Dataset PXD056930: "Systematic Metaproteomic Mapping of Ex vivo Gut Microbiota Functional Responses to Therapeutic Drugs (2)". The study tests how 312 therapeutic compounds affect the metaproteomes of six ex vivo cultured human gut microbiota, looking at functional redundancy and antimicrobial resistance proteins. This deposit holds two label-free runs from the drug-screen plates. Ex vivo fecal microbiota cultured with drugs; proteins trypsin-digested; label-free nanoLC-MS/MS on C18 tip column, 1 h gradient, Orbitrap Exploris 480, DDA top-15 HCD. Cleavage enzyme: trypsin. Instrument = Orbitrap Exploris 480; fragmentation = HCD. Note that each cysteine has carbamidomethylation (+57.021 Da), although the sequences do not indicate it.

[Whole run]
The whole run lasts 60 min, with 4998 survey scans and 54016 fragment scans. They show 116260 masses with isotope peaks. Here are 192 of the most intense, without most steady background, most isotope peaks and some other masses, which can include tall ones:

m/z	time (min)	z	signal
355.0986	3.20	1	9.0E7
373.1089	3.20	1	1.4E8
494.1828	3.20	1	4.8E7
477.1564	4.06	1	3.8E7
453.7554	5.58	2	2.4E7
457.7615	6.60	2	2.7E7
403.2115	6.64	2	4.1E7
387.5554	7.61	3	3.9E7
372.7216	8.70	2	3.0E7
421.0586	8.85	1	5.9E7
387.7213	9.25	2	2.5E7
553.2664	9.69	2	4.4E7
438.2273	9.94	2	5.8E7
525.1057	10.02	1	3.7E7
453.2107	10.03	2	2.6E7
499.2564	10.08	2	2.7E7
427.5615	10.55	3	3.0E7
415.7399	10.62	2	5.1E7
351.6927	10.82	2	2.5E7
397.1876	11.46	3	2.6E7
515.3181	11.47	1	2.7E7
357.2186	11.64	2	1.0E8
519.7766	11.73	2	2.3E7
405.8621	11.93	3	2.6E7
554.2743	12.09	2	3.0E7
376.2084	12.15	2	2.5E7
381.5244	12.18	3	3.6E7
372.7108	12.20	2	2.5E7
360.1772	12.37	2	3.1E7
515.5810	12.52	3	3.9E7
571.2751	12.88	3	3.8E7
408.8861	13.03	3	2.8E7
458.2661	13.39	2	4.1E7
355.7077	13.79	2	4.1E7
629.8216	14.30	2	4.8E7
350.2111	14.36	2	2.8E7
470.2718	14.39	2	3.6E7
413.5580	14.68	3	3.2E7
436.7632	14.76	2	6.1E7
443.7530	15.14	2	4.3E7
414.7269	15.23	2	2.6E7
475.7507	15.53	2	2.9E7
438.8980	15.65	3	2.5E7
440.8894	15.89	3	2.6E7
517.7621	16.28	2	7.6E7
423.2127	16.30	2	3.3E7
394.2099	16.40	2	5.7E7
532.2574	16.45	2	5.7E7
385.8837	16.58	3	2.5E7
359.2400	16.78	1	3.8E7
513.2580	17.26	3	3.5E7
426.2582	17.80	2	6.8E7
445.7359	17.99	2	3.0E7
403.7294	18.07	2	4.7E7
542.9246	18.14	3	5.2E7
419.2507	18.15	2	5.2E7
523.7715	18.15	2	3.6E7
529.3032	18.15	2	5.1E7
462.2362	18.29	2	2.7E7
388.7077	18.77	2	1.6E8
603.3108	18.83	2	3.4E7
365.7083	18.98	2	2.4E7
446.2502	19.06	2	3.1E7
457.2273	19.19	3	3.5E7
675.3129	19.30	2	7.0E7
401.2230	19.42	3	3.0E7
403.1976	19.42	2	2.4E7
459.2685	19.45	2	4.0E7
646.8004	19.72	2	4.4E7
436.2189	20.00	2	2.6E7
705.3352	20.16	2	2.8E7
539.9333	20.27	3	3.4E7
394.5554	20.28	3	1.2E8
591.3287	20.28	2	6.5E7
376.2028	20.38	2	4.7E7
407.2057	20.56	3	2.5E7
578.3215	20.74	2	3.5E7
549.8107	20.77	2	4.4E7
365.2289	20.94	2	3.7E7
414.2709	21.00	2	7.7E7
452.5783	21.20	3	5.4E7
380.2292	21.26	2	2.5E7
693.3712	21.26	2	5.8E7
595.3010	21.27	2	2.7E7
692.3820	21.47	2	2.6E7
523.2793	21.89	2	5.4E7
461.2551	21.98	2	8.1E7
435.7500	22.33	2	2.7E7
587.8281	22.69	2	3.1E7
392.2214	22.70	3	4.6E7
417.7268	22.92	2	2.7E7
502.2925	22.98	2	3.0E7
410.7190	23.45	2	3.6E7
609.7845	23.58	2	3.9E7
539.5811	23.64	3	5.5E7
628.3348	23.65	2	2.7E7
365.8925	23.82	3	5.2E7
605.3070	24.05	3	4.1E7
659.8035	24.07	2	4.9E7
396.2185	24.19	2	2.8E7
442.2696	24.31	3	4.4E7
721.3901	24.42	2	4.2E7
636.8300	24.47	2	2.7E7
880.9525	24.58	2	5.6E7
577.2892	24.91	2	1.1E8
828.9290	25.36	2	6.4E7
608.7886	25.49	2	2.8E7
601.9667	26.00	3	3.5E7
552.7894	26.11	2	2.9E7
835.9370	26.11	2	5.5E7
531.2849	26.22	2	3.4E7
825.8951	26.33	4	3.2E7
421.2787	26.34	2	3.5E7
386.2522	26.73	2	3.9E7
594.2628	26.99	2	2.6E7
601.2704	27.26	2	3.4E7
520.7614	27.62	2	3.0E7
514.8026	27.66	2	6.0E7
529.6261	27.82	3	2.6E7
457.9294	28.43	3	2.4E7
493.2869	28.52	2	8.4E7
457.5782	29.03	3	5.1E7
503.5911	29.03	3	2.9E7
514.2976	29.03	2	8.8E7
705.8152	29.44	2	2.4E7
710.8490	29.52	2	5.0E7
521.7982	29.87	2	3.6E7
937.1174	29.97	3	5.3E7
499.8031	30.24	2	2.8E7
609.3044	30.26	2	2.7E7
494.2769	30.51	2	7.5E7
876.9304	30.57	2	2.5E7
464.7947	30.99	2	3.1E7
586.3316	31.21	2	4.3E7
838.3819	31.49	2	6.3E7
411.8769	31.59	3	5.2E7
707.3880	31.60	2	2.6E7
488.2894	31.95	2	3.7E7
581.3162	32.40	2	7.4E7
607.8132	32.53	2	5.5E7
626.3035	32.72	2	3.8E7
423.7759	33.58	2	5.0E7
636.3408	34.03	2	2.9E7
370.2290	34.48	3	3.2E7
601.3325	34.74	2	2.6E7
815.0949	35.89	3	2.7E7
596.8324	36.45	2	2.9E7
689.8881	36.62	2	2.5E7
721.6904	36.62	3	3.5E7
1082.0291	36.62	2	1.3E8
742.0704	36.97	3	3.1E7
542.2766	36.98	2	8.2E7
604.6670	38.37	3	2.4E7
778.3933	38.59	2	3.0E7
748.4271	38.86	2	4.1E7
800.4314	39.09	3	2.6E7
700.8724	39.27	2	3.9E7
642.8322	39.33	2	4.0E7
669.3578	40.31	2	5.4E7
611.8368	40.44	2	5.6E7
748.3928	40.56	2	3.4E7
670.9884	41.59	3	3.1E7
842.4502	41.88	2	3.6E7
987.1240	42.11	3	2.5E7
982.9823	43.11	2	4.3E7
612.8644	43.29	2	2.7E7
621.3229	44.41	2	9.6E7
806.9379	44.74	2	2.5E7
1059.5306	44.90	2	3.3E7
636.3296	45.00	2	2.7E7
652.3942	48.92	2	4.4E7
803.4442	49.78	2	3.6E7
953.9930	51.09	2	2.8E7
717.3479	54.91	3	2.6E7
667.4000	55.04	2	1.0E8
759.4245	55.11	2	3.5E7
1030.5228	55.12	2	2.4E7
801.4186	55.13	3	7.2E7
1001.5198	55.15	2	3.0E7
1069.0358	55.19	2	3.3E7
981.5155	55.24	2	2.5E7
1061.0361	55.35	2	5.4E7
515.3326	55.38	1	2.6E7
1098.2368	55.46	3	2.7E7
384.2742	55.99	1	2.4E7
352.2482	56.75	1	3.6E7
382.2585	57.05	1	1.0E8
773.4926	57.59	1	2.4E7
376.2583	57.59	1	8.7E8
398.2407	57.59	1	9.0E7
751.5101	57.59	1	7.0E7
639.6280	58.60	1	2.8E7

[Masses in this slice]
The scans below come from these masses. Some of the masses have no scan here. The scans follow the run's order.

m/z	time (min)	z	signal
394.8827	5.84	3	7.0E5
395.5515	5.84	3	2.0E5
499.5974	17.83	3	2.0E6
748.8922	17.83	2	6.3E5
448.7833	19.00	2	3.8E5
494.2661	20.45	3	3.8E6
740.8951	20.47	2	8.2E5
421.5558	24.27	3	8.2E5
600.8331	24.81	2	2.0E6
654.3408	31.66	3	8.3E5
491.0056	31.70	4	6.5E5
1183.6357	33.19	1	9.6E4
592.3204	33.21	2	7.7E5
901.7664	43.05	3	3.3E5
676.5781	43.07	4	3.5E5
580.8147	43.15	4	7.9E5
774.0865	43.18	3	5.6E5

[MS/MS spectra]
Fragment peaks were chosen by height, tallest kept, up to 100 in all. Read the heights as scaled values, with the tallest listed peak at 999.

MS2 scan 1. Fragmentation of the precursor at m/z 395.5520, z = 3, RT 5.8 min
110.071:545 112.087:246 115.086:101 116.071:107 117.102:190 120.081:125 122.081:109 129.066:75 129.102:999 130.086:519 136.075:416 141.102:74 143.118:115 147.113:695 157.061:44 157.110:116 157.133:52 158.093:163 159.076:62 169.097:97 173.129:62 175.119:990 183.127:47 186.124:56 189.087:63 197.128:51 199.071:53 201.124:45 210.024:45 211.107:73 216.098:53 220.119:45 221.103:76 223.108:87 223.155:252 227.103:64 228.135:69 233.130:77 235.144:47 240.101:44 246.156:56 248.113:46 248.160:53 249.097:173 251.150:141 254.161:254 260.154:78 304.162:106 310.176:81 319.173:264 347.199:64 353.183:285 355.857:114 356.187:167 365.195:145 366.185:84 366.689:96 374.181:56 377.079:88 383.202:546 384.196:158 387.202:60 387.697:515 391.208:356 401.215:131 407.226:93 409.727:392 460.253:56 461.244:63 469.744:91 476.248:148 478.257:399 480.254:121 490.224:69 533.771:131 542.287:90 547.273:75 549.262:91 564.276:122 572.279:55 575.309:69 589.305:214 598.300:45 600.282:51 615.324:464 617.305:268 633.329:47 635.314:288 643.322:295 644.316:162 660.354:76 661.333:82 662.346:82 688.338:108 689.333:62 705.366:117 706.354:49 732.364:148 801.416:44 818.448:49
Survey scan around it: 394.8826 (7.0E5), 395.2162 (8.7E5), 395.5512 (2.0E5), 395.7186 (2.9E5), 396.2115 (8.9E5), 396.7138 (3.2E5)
Marked peaks:
175.119  y1 +R
260.154  y4++ +TSR
705.366  y6 +GE
353.183  y6++
818.448  y7 +I
409.727  y7++
478.257  y8++ +H
319.173  y8+++
542.287  y9++ +Q
228.135  b2 +VQ
365.195  b3 +H
383.202  b7++
157.110  y1-H2O
158.093  y1-NH3
251.150  y4-H2O++
688.338  y6-NH3
801.416  y7-NH3
401.215  y7-NH3++
469.744  y8-NH3++
533.771  y9-NH3++
211.107  b2-NH3
461.244  b4-NH3
110.071  Imm-H
112.087  Imm-R-NH3
Peptide call: VQHIGETSRR isolated at M+2 (confidence 0.99)

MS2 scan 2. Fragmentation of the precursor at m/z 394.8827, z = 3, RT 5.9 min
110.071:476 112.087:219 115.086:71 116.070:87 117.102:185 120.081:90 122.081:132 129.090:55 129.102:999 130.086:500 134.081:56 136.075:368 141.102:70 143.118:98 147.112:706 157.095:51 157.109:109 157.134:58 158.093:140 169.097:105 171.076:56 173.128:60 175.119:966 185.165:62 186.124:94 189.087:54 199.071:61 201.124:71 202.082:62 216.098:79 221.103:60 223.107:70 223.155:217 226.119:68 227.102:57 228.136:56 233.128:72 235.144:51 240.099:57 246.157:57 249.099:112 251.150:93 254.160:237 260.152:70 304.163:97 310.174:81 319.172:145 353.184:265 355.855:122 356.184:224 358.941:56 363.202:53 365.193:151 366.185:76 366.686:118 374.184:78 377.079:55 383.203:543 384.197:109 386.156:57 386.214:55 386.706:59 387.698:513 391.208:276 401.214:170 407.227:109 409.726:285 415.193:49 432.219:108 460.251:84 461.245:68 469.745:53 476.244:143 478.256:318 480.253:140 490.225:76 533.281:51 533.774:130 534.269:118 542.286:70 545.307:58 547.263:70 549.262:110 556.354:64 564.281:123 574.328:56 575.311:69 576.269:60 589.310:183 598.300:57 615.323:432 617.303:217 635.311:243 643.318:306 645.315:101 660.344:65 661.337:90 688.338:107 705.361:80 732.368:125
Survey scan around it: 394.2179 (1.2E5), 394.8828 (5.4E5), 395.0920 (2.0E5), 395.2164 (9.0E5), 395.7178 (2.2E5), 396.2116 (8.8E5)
Marked peaks:
175.119  y1 +R
260.152  y4++ +TSR
705.361  y6 +GE
353.184  y6++
409.726  y7++ +I
478.256  y8++ +H
319.172  y8+++
542.286  y9++ +Q
228.136  b2 +VQ
365.193  b3 +H
383.203  b7++
157.109  y1-H2O
158.093  y1-NH3
251.150  y4-H2O++
688.338  y6-NH3
401.214  y7-NH3++
469.745  y8-NH3++
533.281  y9-H2O++
533.774  y9-NH3++
461.245  b4-NH3
110.071  Imm-H
112.087  Imm-R-NH3
Peptide call: VQHIGETSRR (confidence 0.99)

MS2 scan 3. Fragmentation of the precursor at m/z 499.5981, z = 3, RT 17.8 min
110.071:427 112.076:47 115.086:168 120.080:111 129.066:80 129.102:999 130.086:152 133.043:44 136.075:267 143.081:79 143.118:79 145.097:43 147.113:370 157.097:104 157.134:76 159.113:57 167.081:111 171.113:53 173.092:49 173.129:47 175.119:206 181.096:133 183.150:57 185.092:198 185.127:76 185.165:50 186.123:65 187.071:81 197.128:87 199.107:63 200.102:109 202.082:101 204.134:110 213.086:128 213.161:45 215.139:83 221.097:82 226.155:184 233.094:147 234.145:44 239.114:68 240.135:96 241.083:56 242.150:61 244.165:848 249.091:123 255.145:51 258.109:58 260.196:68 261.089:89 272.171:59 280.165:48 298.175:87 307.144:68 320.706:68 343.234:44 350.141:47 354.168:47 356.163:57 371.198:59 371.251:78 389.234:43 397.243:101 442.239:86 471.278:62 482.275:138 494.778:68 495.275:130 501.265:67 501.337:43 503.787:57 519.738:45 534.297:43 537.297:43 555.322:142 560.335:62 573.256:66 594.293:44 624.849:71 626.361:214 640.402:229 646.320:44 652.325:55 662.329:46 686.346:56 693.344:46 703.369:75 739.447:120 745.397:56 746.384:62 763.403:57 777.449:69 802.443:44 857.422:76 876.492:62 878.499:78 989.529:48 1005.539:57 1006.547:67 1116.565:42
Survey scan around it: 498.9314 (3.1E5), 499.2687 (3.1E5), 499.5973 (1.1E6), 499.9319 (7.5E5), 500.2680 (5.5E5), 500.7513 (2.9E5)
Marked peaks:
147.113  y1 +K
244.165  y2 +P
343.234  y3 +V
640.402  y6 +PTV
320.706  y6++
389.234  y7++ +H
878.499  y8 +T
503.787  y9++ +Q
560.335  y10++ +I
624.849  y11++ +E
249.091  b2 +M[+15.9949]T
129.102  y1-H2O
130.086  y1-NH3
226.155  y2-H2O
989.529  y9-NH3
494.778  y9-H2O++
495.275  y9-NH3++
185.092  b2-CH4SO
221.097  a2
350.141  a3
280.165  int(PTV-H2O)
298.175  int(PTV)
397.243  int(PTVV)
110.071  Imm-H
Peptide call: M[+15.9949]TEIQTHPTVVPK (confidence 0.99)

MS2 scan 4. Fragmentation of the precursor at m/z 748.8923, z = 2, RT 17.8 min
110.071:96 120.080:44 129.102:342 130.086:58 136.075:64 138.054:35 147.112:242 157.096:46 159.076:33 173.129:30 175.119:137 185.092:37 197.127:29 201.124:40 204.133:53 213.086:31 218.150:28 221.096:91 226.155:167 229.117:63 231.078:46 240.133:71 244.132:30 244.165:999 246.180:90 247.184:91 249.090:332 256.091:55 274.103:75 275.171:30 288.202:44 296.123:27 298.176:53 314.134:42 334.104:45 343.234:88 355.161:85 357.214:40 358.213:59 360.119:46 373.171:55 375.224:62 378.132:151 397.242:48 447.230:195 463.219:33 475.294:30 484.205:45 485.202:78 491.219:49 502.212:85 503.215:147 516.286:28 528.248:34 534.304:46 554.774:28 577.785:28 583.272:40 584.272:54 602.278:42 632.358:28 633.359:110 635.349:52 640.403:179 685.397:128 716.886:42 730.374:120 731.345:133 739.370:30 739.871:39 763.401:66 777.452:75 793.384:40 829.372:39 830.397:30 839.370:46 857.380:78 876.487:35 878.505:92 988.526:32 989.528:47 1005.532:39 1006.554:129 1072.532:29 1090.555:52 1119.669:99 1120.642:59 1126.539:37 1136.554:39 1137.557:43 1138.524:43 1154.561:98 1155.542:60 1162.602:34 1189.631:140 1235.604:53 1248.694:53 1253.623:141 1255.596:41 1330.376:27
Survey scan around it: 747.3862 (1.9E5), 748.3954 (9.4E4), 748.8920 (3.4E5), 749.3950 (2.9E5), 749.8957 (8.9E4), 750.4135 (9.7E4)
Same neutral mass as scan 3, in a different charge state and at about the same time. The peaks in common include scan 3's b2, y1, y2, y3, y6 and y8.
Marked peaks:
147.112  y1 +K
244.165  y2 +P
343.234  y3 +V
640.403  y6 +PTV
777.452  y7 +H
878.505  y8 +T
1006.554  y9 +Q
1119.669  y10 +I
1248.694  y11 +E
249.090  b2 +M[+15.9949]T
378.132  b3 +E
491.219  b4 +I
857.380  b7 +QTH
528.248  b9++ +PT
1154.561  b10 +V
577.785  b10++
1253.623  b11 +V
129.102  y1-H2O
130.086  y1-NH3
226.155  y2-H2O
989.528  y9-NH3
185.092  b2-CH4SO
231.078  b2-H2O
314.134  b3-CH4SO
360.119  b3-H2O
793.384  b7-CH4SO
839.370  b7-H2O
1090.555  b10-CH4SO
1136.554  b10-H2O
1235.604  b11-H2O
221.096  a2
463.219  a4
173.129  int(TV-CO)
197.127  int(VP)
201.124  int(TV)
298.176  int(PTV)
397.242  int(PTVV)
110.071  Imm-H
1137.557  b10-H2O 13C
Peptide call: M[+15.9949]TEIQTHPTVVPK (confidence 0.99)

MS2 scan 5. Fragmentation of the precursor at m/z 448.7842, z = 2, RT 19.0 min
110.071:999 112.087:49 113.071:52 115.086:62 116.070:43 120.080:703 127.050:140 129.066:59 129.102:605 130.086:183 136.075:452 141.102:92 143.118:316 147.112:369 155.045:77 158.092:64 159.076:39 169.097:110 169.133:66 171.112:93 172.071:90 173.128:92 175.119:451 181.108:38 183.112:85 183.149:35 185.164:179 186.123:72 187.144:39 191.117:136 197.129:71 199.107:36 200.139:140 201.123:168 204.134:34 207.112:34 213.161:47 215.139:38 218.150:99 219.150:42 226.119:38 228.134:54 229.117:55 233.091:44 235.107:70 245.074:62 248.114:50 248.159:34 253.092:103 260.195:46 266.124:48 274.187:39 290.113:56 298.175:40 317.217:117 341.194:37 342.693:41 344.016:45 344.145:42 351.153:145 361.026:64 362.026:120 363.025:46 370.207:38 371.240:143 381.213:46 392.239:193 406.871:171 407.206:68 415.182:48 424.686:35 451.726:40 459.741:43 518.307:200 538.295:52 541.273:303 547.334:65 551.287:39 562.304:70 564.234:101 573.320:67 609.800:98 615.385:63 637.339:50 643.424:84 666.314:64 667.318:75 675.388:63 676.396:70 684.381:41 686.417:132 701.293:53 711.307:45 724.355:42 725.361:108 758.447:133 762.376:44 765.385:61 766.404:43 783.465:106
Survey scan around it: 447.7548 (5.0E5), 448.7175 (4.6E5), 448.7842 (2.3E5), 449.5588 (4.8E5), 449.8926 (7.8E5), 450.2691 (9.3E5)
Marked peaks: no ion series assigned
Peptide call: no confident match

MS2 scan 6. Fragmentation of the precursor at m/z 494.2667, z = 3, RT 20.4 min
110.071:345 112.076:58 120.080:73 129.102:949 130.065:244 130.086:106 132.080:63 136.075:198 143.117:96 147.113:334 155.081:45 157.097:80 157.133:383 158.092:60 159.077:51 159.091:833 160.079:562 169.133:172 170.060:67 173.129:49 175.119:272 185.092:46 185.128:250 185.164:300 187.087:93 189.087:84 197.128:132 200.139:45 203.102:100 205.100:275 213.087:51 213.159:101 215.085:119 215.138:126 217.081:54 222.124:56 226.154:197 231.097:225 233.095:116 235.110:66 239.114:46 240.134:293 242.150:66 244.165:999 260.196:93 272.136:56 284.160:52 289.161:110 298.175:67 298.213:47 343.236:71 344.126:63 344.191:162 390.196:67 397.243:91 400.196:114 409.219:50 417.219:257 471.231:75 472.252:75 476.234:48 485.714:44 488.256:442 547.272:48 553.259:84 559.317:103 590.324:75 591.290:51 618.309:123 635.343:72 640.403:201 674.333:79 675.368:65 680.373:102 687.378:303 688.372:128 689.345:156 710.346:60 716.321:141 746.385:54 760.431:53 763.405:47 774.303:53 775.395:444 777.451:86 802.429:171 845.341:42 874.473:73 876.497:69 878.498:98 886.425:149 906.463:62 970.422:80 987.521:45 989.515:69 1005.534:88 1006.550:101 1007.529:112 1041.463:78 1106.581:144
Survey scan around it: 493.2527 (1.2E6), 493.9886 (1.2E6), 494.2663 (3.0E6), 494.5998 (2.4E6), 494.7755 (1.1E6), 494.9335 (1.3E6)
Against scan 4, this peptide measures about 15.99 Da lighter. Shared peaks include scan 4's y1, y2, y3, y6, y7, y8 and y9. Moved by the same mass: that scan's b2 to 233.095.
Marked peaks:
147.113  y1 +K
244.165  y2 +P
343.236  y3 +V
640.403  y6 +PTV
777.451  y7 +H
878.498  y8 +T
1006.550  y9 +Q
675.368  y12++ +TEI
233.095  b2 +MT
129.102  y1-H2O
130.086  y1-NH3
226.154  y2-H2O
760.431  y7-NH3
215.085  b2-H2O
344.126  b3-H2O
205.100  a2
488.256  p-H2O+++
298.175  int(PTV)
397.243  int(PTVV)
110.071  Imm-H
Peptide call: MTEIQTHPTVVPK (confidence 0.99)

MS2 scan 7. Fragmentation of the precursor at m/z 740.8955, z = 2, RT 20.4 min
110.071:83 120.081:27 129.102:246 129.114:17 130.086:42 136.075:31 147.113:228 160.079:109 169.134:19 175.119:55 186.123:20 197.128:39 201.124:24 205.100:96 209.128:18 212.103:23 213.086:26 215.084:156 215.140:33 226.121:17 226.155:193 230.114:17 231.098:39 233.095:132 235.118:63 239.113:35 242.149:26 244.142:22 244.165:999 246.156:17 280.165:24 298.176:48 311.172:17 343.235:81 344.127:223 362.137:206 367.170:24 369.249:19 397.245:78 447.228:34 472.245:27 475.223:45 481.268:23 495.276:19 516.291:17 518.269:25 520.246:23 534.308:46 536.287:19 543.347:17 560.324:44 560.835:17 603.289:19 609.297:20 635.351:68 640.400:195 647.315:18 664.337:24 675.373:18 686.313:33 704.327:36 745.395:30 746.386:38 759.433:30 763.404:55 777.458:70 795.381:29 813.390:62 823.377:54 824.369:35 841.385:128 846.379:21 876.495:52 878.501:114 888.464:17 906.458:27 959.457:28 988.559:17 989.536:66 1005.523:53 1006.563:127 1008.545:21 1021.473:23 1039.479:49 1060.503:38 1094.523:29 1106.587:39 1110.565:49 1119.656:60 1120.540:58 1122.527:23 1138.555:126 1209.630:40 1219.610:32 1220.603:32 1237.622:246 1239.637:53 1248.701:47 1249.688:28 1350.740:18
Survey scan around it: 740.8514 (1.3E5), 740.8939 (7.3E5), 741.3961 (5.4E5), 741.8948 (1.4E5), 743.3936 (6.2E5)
Same neutral mass as scan 6, in a different charge state and at about the same time. Recurring here: that scan's y1, y2, y3, y6, y7, y8, y9 and y12++.
Marked peaks:
147.113  y1 +K
244.165  y2 +P
343.235  y3 +V
543.347  y5 +TV
640.400  y6 +P
777.458  y7 +H
878.501  y8 +T
1006.563  y9 +Q
1119.656  y10 +I
560.324  y10++
1248.701  y11 +E
675.373  y12++ +T
233.095  b2 +MT
362.137  b3 +E
475.223  b4 +I
603.289  b5 +Q
704.327  b6 +T
841.385  b7 +H
1039.479  b9 +PT
520.246  b9++
1138.555  b10 +V
1237.622  b11 +V
129.102  y1-H2O
130.086  y1-NH3
226.155  y2-H2O
988.559  y9-H2O
989.536  y9-NH3
495.276  y9-NH3++
215.084  b2-H2O
344.127  b3-H2O
686.313  b6-H2O
823.377  b7-H2O
824.369  b7-NH3
1021.473  b9-H2O
1120.540  b10-H2O
1219.610  b11-H2O
1220.603  b11-NH3
205.100  a2
447.228  a4
813.390  a7
1110.565  a10
1209.630  a11
169.134  int(VP-CO)
197.128  int(VP)
201.124  int(TV)
212.103  int(QT-H2O)
213.086  int(TE-H2O)
230.114  int(QT)
231.098  int(TE)
235.118  int(HP)
239.113  int(TH)
242.149  int(IQ)
280.165  int(PTV-H2O)
298.176  int(PTV)
367.170  int(QTH)
397.245  int(PTVV)
110.071  Imm-H
Peptide call: MTEIQTHPTVVPK (confidence 0.99)

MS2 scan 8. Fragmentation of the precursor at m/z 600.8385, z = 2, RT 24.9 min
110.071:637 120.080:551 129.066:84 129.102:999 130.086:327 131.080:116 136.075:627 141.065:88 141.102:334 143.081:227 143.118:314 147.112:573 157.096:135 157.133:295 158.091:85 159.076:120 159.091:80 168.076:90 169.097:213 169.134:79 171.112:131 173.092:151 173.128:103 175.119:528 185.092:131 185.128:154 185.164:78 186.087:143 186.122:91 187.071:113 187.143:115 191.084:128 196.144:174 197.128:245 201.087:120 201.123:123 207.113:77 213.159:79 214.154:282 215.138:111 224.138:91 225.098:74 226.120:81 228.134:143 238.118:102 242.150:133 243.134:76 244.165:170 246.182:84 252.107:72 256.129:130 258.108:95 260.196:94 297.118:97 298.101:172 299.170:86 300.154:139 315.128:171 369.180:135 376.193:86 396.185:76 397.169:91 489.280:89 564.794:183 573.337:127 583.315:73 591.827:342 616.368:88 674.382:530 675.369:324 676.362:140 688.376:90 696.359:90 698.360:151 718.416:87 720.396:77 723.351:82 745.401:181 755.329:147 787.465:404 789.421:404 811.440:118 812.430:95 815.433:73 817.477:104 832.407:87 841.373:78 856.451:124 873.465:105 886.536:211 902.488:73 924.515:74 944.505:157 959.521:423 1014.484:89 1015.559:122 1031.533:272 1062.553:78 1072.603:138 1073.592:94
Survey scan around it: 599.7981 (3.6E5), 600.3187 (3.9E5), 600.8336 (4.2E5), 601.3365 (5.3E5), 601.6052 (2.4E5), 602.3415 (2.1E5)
Marked peaks:
175.119  y1 +R
573.337  y5
674.382  y6 +T
787.465  y7 +I
886.536  y8 +V
1072.603  y10 +GE
186.087  b2 +QG
315.128  b3 +E
168.076  b2-H2O
297.118  b3-H2O
298.101  b3-NH3
396.185  b4-H2O
397.169  b4-NH3
158.091  a2
591.827  p-H2O++
Peptide call: QGEVITAEVVR (confidence 0.90)

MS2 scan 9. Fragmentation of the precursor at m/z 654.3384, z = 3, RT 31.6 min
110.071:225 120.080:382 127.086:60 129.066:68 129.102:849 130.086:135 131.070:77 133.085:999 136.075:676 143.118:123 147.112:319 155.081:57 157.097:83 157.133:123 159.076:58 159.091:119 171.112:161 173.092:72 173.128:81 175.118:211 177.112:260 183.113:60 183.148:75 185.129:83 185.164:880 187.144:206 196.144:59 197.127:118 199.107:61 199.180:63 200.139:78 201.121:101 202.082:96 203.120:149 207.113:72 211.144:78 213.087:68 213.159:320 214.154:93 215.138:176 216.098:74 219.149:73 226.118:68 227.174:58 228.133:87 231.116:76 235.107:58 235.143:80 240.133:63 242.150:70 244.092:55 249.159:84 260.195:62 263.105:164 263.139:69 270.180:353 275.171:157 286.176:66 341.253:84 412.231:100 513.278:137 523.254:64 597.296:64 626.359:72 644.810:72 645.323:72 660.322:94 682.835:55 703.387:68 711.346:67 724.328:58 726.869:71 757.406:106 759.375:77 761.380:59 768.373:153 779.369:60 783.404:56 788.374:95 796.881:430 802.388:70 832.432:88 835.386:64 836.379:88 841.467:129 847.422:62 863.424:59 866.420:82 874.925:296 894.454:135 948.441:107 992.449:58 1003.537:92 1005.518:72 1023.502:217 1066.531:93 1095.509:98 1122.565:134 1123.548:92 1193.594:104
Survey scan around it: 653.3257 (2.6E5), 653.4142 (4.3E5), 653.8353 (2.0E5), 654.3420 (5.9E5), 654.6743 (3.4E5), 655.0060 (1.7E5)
Marked peaks:
147.112  y1 +K
275.171  y3 +GA
412.231  y4 +H
513.278  y5 +T
626.359  y6 +I
757.406  y7 +M
894.454  y8 +H
1023.502  y9 +E
1122.565  y10 +V
1193.594  y11 +A
682.835  y13++ +GN
711.346  y14++ +G
768.373  y16++ +GG
796.881  y17++ +G
874.925  y19++ +GV
213.159  b2 +VI
270.180  b3 +G
129.102  y1-H2O
130.086  y1-NH3
200.139  y2-H2O
201.121  y2-NH3
645.323  y12-H2O++
759.375  y16-H2O++
788.374  y17-NH3++
866.420  y19-NH3++
863.424  b19-H2O++
185.164  a2
110.071  Imm-H
Peptide call: VIGVGGGGGNAVEHMITHGAK (confidence 0.99)

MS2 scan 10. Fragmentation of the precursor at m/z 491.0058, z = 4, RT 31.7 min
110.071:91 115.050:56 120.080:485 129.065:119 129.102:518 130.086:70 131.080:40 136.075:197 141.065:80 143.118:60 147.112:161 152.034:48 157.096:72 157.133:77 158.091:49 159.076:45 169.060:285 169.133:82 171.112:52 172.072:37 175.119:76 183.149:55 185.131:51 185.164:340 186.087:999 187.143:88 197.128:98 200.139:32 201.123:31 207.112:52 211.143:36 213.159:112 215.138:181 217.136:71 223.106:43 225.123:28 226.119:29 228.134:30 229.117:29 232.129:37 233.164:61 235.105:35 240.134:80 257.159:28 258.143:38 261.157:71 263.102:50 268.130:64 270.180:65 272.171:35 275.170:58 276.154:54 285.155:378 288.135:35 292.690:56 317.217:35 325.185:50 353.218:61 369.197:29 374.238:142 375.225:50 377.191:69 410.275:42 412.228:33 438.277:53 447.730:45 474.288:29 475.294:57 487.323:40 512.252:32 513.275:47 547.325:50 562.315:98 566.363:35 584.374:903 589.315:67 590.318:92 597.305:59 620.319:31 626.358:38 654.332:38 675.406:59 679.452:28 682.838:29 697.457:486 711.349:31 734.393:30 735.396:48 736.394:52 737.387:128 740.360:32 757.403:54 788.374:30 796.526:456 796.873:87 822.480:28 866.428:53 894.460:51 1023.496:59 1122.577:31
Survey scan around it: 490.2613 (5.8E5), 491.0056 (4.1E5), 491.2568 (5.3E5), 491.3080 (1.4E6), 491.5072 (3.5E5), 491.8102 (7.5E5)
The same neutral mass as scan 9, in a different charge state and at about the same time. Shared peaks include that scan's y6, y7, y8, y9, y10, y13++, y14++ and y17++.
Marked peaks:
147.112  y1 +K
275.170  y3 +GA
412.228  y4 +H
513.275  y5 +T
626.358  y6 +I
757.403  y7 +M
894.460  y8 +H
447.730  y8++
1023.496  y9 +E
512.252  y9++
1122.577  y10 +V
597.305  y11++ +A
654.332  y12++ +N
682.838  y13++ +G
711.349  y14++ +G
796.873  y17++ +GGG
213.159  b2 +VI
270.180  b3 +G
129.102  y1-H2O
130.086  y1-NH3
200.139  y2-H2O
201.123  y2-NH3
257.159  y3-H2O
258.143  y3-NH3
788.374  y17-NH3++
185.164  a2
110.071  Imm-H
Peptide call: VIGVGGGGGNAVEHMITHGAK (confidence 0.99)
Likely co-fragmented peptide: GQVLPIGGLK (2+, m/z 491.31): b2 186.087, b3 285.155, y3 317.217, y4 374.238, y5 487.323, y6 584.374, y7 697.457, y8 796.526

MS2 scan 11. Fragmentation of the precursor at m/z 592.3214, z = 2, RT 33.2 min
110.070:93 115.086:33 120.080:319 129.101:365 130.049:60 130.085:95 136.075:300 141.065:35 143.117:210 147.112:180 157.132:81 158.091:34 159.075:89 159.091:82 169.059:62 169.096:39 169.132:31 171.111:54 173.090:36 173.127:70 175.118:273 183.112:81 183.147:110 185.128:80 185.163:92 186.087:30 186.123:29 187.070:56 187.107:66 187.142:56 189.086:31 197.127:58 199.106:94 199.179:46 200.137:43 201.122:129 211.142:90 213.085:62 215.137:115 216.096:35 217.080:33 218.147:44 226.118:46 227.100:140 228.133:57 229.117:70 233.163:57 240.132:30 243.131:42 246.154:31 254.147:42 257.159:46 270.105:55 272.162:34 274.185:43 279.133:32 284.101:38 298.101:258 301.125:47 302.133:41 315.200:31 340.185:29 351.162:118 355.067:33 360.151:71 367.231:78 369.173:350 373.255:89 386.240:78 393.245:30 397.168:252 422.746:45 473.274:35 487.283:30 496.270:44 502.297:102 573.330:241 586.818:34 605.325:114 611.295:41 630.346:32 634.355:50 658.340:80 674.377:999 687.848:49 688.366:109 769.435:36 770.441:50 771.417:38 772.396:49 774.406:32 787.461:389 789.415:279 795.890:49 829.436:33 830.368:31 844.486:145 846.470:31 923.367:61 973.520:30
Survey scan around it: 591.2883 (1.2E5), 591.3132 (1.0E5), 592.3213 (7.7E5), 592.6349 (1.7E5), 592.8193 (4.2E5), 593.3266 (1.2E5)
Relative to scan 8, this peptide measures about 17.03 Da lighter. Shared peaks include that scan's y1, y5, y6 and y7. Moved by the same mass: scan 8's b3 to 298.101.
Marked peaks:
175.118  y1 +R
274.185  y2 +V
373.255  y3 +V
502.297  y4 +E
573.330  y5 +A
674.377  y6 +T
787.461  y7 +I
169.059  b2 +[-17.0265]-QG
298.101  b3 +E
397.168  b4 +V
611.295  b6 +IT
158.091  y1-NH3
257.159  y2-NH3
770.441  y7-NH3
141.065  a2
270.105  a3
369.173  a4
302.133  int(TAE)
Peptide call: [-17.0265]-QGEVITAEVVR (confidence 0.99)
Likely co-fragmented peptide: LPEPIFTPAAK (2+, m/z 592.34): y1 147.112, b2 211.142, y2 218.147, b3 340.185, y4 386.240, y5 487.283, y6 634.355, y8 844.486

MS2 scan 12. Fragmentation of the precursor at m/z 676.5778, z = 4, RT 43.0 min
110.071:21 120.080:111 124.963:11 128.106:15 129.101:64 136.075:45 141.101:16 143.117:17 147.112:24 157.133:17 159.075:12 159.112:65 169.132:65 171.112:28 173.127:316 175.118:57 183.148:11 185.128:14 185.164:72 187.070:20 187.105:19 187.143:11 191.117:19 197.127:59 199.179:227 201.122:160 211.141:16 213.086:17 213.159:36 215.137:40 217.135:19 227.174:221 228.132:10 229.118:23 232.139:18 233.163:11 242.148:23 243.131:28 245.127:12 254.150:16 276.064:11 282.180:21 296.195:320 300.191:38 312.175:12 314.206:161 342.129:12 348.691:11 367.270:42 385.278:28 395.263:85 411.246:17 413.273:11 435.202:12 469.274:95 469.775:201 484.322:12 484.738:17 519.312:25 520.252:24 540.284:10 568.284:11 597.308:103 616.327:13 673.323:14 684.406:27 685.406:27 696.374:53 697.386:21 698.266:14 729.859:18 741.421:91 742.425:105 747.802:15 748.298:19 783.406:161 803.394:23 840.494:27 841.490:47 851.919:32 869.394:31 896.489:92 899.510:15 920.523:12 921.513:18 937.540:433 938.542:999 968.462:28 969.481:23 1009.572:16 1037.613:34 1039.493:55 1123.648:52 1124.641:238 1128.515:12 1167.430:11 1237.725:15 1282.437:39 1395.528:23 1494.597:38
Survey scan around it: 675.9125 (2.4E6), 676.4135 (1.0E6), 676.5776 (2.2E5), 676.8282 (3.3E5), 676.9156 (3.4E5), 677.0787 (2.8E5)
Marked peaks:
175.118  y1 +R
312.175  y2 +H
411.246  y3 +V
540.284  y4 +E
597.308  y5 +G
696.374  y6 +V
348.691  y6++
783.406  y7 +S
896.489  y8 +L
1009.572  y9 +I
201.122  b2 +SI
300.191  b3 +V
413.273  b4 +I
282.180  b3-H2O
395.263  b4-H2O
173.127  a2
385.278  a4
296.195  int(ILS-H2O)
314.206  int(ILS)
110.071  Imm-H
120.080  Imm-F
Peptide call: SIVIDCFDKDEGEADILSVGEVHR (confidence 0.99)

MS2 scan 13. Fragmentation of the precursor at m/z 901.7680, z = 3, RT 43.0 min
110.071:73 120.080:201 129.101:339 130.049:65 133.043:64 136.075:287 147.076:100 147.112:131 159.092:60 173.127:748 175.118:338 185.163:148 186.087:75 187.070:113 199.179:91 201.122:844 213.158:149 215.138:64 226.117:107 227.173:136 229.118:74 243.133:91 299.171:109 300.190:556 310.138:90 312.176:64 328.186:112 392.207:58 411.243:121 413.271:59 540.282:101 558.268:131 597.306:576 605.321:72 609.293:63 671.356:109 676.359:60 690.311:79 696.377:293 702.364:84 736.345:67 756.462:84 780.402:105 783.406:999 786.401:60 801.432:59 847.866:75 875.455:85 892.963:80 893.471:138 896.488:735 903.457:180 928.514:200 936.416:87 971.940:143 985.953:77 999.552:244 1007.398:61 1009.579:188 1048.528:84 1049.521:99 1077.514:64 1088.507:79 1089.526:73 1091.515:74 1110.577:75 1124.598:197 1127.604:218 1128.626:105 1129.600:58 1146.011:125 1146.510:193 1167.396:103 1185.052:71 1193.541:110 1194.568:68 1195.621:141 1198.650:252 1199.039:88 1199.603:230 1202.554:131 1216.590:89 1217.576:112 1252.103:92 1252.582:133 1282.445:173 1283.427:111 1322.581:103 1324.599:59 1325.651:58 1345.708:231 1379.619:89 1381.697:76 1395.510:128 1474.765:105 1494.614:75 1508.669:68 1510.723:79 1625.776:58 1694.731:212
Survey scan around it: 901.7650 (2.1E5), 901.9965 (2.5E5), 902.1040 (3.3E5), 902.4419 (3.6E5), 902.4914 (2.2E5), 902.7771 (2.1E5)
The same neutral mass as scan 12, at another charge and at about the same time. The peaks in common include that scan's y2, y3, y4, y5, y6, y7, y8 and y9.
Marked peaks:
175.118  y1 +R
312.176  y2 +H
411.243  y3 +V
540.282  y4 +E
597.306  y5 +G
696.377  y6 +V
783.406  y7 +S
392.207  y7++
896.488  y8 +L
1009.579  y9 +I
1124.598  y10 +D
1195.621  y11 +A
1381.697  y13 +GE
1510.723  y14 +E
1625.776  y15 +D
1088.507  y19++
1146.011  y20++ +D
1202.554  y21++ +I
1252.103  y22++ +V
201.122  b2 +SI
300.190  b3 +V
413.271  b4 +I
1193.541  b10
1322.581  b11 +E
1379.619  b12 +G
690.311  b12++
1508.669  b13 +E
1694.731  b15 +AD
847.866  b15++
173.127  a2
185.163  int(IV-CO)
187.070  int(EG)
199.179  int(IL-CO)
213.158  int(IV)
227.173  int(IL)
229.118  int(ID)
328.186  int(VID)
110.071  Imm-H
120.080  Imm-F
133.043  Imm-C(cam)
1146.510  y20++ 13C
Peptide call: SIVIDCFDKDEGEADILSVGEVHR (confidence 0.99)

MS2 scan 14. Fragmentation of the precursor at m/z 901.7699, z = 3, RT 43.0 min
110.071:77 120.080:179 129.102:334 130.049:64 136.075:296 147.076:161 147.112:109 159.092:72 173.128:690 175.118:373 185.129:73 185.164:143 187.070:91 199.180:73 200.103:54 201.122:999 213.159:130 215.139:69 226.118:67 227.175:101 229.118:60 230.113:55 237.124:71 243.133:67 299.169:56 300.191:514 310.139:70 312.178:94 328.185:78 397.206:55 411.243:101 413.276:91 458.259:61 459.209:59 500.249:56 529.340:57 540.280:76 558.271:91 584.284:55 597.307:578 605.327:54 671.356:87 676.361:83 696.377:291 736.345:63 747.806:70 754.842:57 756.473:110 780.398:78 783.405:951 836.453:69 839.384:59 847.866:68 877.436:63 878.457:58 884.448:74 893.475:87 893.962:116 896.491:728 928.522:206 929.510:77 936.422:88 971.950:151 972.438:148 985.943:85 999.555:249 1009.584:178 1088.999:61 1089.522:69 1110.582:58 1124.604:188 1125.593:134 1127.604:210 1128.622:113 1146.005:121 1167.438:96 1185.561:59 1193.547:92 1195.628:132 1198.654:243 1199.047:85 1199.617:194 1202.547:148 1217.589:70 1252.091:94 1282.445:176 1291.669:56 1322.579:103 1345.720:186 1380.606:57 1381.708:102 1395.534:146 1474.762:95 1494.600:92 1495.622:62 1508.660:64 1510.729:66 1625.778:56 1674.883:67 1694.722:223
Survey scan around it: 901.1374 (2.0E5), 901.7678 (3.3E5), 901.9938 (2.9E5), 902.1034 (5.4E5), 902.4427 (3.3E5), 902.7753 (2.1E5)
Same precursor as scan 13 and at about the same time. The peaks in common include scan 13's y10, y11, y13, y14, y15, y20++, y21++ and y22++.
Marked peaks:
175.118  y1 +R
312.178  y2 +H
411.243  y3 +V
540.280  y4 +E
597.307  y5 +G
696.377  y6 +V
783.405  y7 +S
896.491  y8 +L
1009.584  y9 +I
1124.604  y10 +D
1195.628  y11 +A
1381.708  y13 +GE
1510.729  y14 +E
1625.778  y15 +D
877.436  y16++ +K
1146.005  y20++
1202.547  y21++ +I
1252.091  y22++ +V
201.122  b2 +SI
300.191  b3 +V
413.276  b4 +I
1193.547  b10
1322.579  b11 +E
1508.660  b13 +GE
754.842  b13++
1694.722  b15 +AD
847.866  b15++
173.128  a2
185.164  int(IV-CO)
187.070  int(EG)
199.180  int(IL-CO)
213.159  int(IV)
227.175  int(IL)
229.118  int(ID)
328.185  int(VID)
110.071  Imm-H
120.080  Imm-F
Peptide call: SIVIDCFDKDEGEADILSVGEVHR (confidence 0.99)

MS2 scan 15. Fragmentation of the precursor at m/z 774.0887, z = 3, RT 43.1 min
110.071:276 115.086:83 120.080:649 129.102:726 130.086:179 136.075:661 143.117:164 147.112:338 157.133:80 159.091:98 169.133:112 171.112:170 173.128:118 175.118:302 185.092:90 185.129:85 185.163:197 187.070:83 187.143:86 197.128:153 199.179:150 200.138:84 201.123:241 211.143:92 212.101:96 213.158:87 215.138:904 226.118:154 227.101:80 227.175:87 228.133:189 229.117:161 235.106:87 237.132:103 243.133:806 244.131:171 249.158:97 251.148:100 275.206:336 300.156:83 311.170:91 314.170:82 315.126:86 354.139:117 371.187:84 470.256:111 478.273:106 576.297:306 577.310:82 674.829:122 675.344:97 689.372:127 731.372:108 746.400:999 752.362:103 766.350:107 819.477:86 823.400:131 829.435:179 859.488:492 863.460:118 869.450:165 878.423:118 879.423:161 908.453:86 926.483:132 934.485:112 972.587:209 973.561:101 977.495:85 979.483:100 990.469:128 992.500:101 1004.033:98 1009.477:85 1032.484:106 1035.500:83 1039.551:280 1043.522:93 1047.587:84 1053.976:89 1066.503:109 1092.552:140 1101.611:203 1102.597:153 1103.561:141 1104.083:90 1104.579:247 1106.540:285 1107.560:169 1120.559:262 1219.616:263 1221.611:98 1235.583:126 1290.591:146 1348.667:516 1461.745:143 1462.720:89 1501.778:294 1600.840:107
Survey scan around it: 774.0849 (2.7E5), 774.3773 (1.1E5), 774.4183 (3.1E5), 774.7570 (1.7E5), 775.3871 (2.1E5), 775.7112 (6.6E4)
Marked peaks:
147.112  y1 +K
275.206  y2 +K
576.297  y5 +GED
689.372  y6 +L
746.400  y7 +G
859.488  y8 +L
972.587  y9 +I
1101.611  y10 +E
1501.778  y14
1600.840  y15 +V
869.450  y16++ +H
1004.033  y19++ +GVI
1039.551  y20++ +A
1104.083  y21++ +E
243.133  b2 +IE
314.170  b3 +A
371.187  b4 +G
470.256  b5 +V
819.477  b8 +IHV
1120.559  b11 +GDE
1219.616  b12 +V
1348.667  b13 +E
674.829  b13++
1461.745  b14 +I
731.372  b14++
129.102  y1-H2O
130.086  y1-NH3
478.273  y9-NH3++
215.138  a2
143.117  int(LG-CO)
171.112  int(LG)
185.163  int(VI-CO)
187.070  int(GE)
199.179  int(IL-CO)
201.123  int(EV-CO)
213.158  int(VI)
227.175  int(IL)
228.133  int(AGV)
229.117  int(EV)
237.132  int(HV)
251.148  int(IH)
300.156  int(LGE)
110.071  Imm-H
Peptide call: IEAGVIHVGDEVEILGLGEDKK (confidence 0.99)

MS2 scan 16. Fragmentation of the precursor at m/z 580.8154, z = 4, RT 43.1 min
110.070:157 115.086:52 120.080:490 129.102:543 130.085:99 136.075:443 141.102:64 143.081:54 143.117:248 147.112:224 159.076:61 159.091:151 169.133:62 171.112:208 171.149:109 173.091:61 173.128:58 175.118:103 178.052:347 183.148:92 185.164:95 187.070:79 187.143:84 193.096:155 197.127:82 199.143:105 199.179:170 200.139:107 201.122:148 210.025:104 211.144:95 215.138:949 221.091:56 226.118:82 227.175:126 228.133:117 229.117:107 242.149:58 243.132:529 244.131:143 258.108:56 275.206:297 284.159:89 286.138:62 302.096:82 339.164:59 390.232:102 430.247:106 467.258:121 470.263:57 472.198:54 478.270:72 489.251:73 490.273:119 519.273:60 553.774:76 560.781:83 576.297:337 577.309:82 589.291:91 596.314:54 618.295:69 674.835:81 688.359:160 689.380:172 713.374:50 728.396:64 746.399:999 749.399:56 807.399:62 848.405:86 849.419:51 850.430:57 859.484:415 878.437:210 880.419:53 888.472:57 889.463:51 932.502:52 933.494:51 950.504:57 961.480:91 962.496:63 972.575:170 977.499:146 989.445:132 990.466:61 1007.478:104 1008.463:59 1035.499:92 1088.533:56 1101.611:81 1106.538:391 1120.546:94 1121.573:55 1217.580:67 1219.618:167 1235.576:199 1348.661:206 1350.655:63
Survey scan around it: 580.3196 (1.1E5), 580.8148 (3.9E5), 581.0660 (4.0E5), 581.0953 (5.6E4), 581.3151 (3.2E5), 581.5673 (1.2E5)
Same neutral mass as scan 15, in a different charge state and at about the same time. Recurring here: scan 15's y1, y2, y5, y6, y7, y8, y9 and y10.
Marked peaks:
147.112  y1 +K
275.206  y2 +K
390.232  y3 +D
519.273  y4 +E
576.297  y5 +G
689.380  y6 +L
746.399  y7 +G
859.484  y8 +L
430.247  y8++
972.575  y9 +I
1101.611  y10 +E
243.132  b2 +IE
470.263  b5 +AGV
1120.546  b11
560.781  b11++
1219.618  b12 +V
1348.661  b13 +E
674.835  b13++
129.102  y1-H2O
130.085  y1-NH3
728.396  y7-H2O
478.270  y9-NH3++
215.138  a2
228.133  int(AGV)
258.108  int(EAG)
302.096  int(GDE)
110.070  Imm-H
Peptide call: IEAGVIHVGDEVEILGLGEDKK (confidence 0.99)

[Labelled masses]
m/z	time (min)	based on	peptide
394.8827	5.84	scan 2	VQHIGETSRR
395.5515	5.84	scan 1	VQHIGETSRR isolated at M+2
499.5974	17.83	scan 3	M[+15.9949]TEIQTHPTVVPK
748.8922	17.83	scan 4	M[+15.9949]TEIQTHPTVVPK
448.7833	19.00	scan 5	unknown
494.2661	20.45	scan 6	MTEIQTHPTVVPK
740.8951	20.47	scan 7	MTEIQTHPTVVPK
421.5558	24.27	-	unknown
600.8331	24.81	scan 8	QGEVITAEVVR
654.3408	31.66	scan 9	VIGVGGGGGNAVEHMITHGAK
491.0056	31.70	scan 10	VIGVGGGGGNAVEHMITHGAK
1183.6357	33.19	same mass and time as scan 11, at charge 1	[-17.0265]-QGEVITAEVVR
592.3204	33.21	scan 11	[-17.0265]-QGEVITAEVVR
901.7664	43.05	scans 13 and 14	SIVIDCFDKDEGEADILSVGEVHR
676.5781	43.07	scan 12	SIVIDCFDKDEGEADILSVGEVHR
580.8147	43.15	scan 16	IEAGVIHVGDEVEILGLGEDKK
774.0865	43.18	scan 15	IEAGVIHVGDEVEILGLGEDKK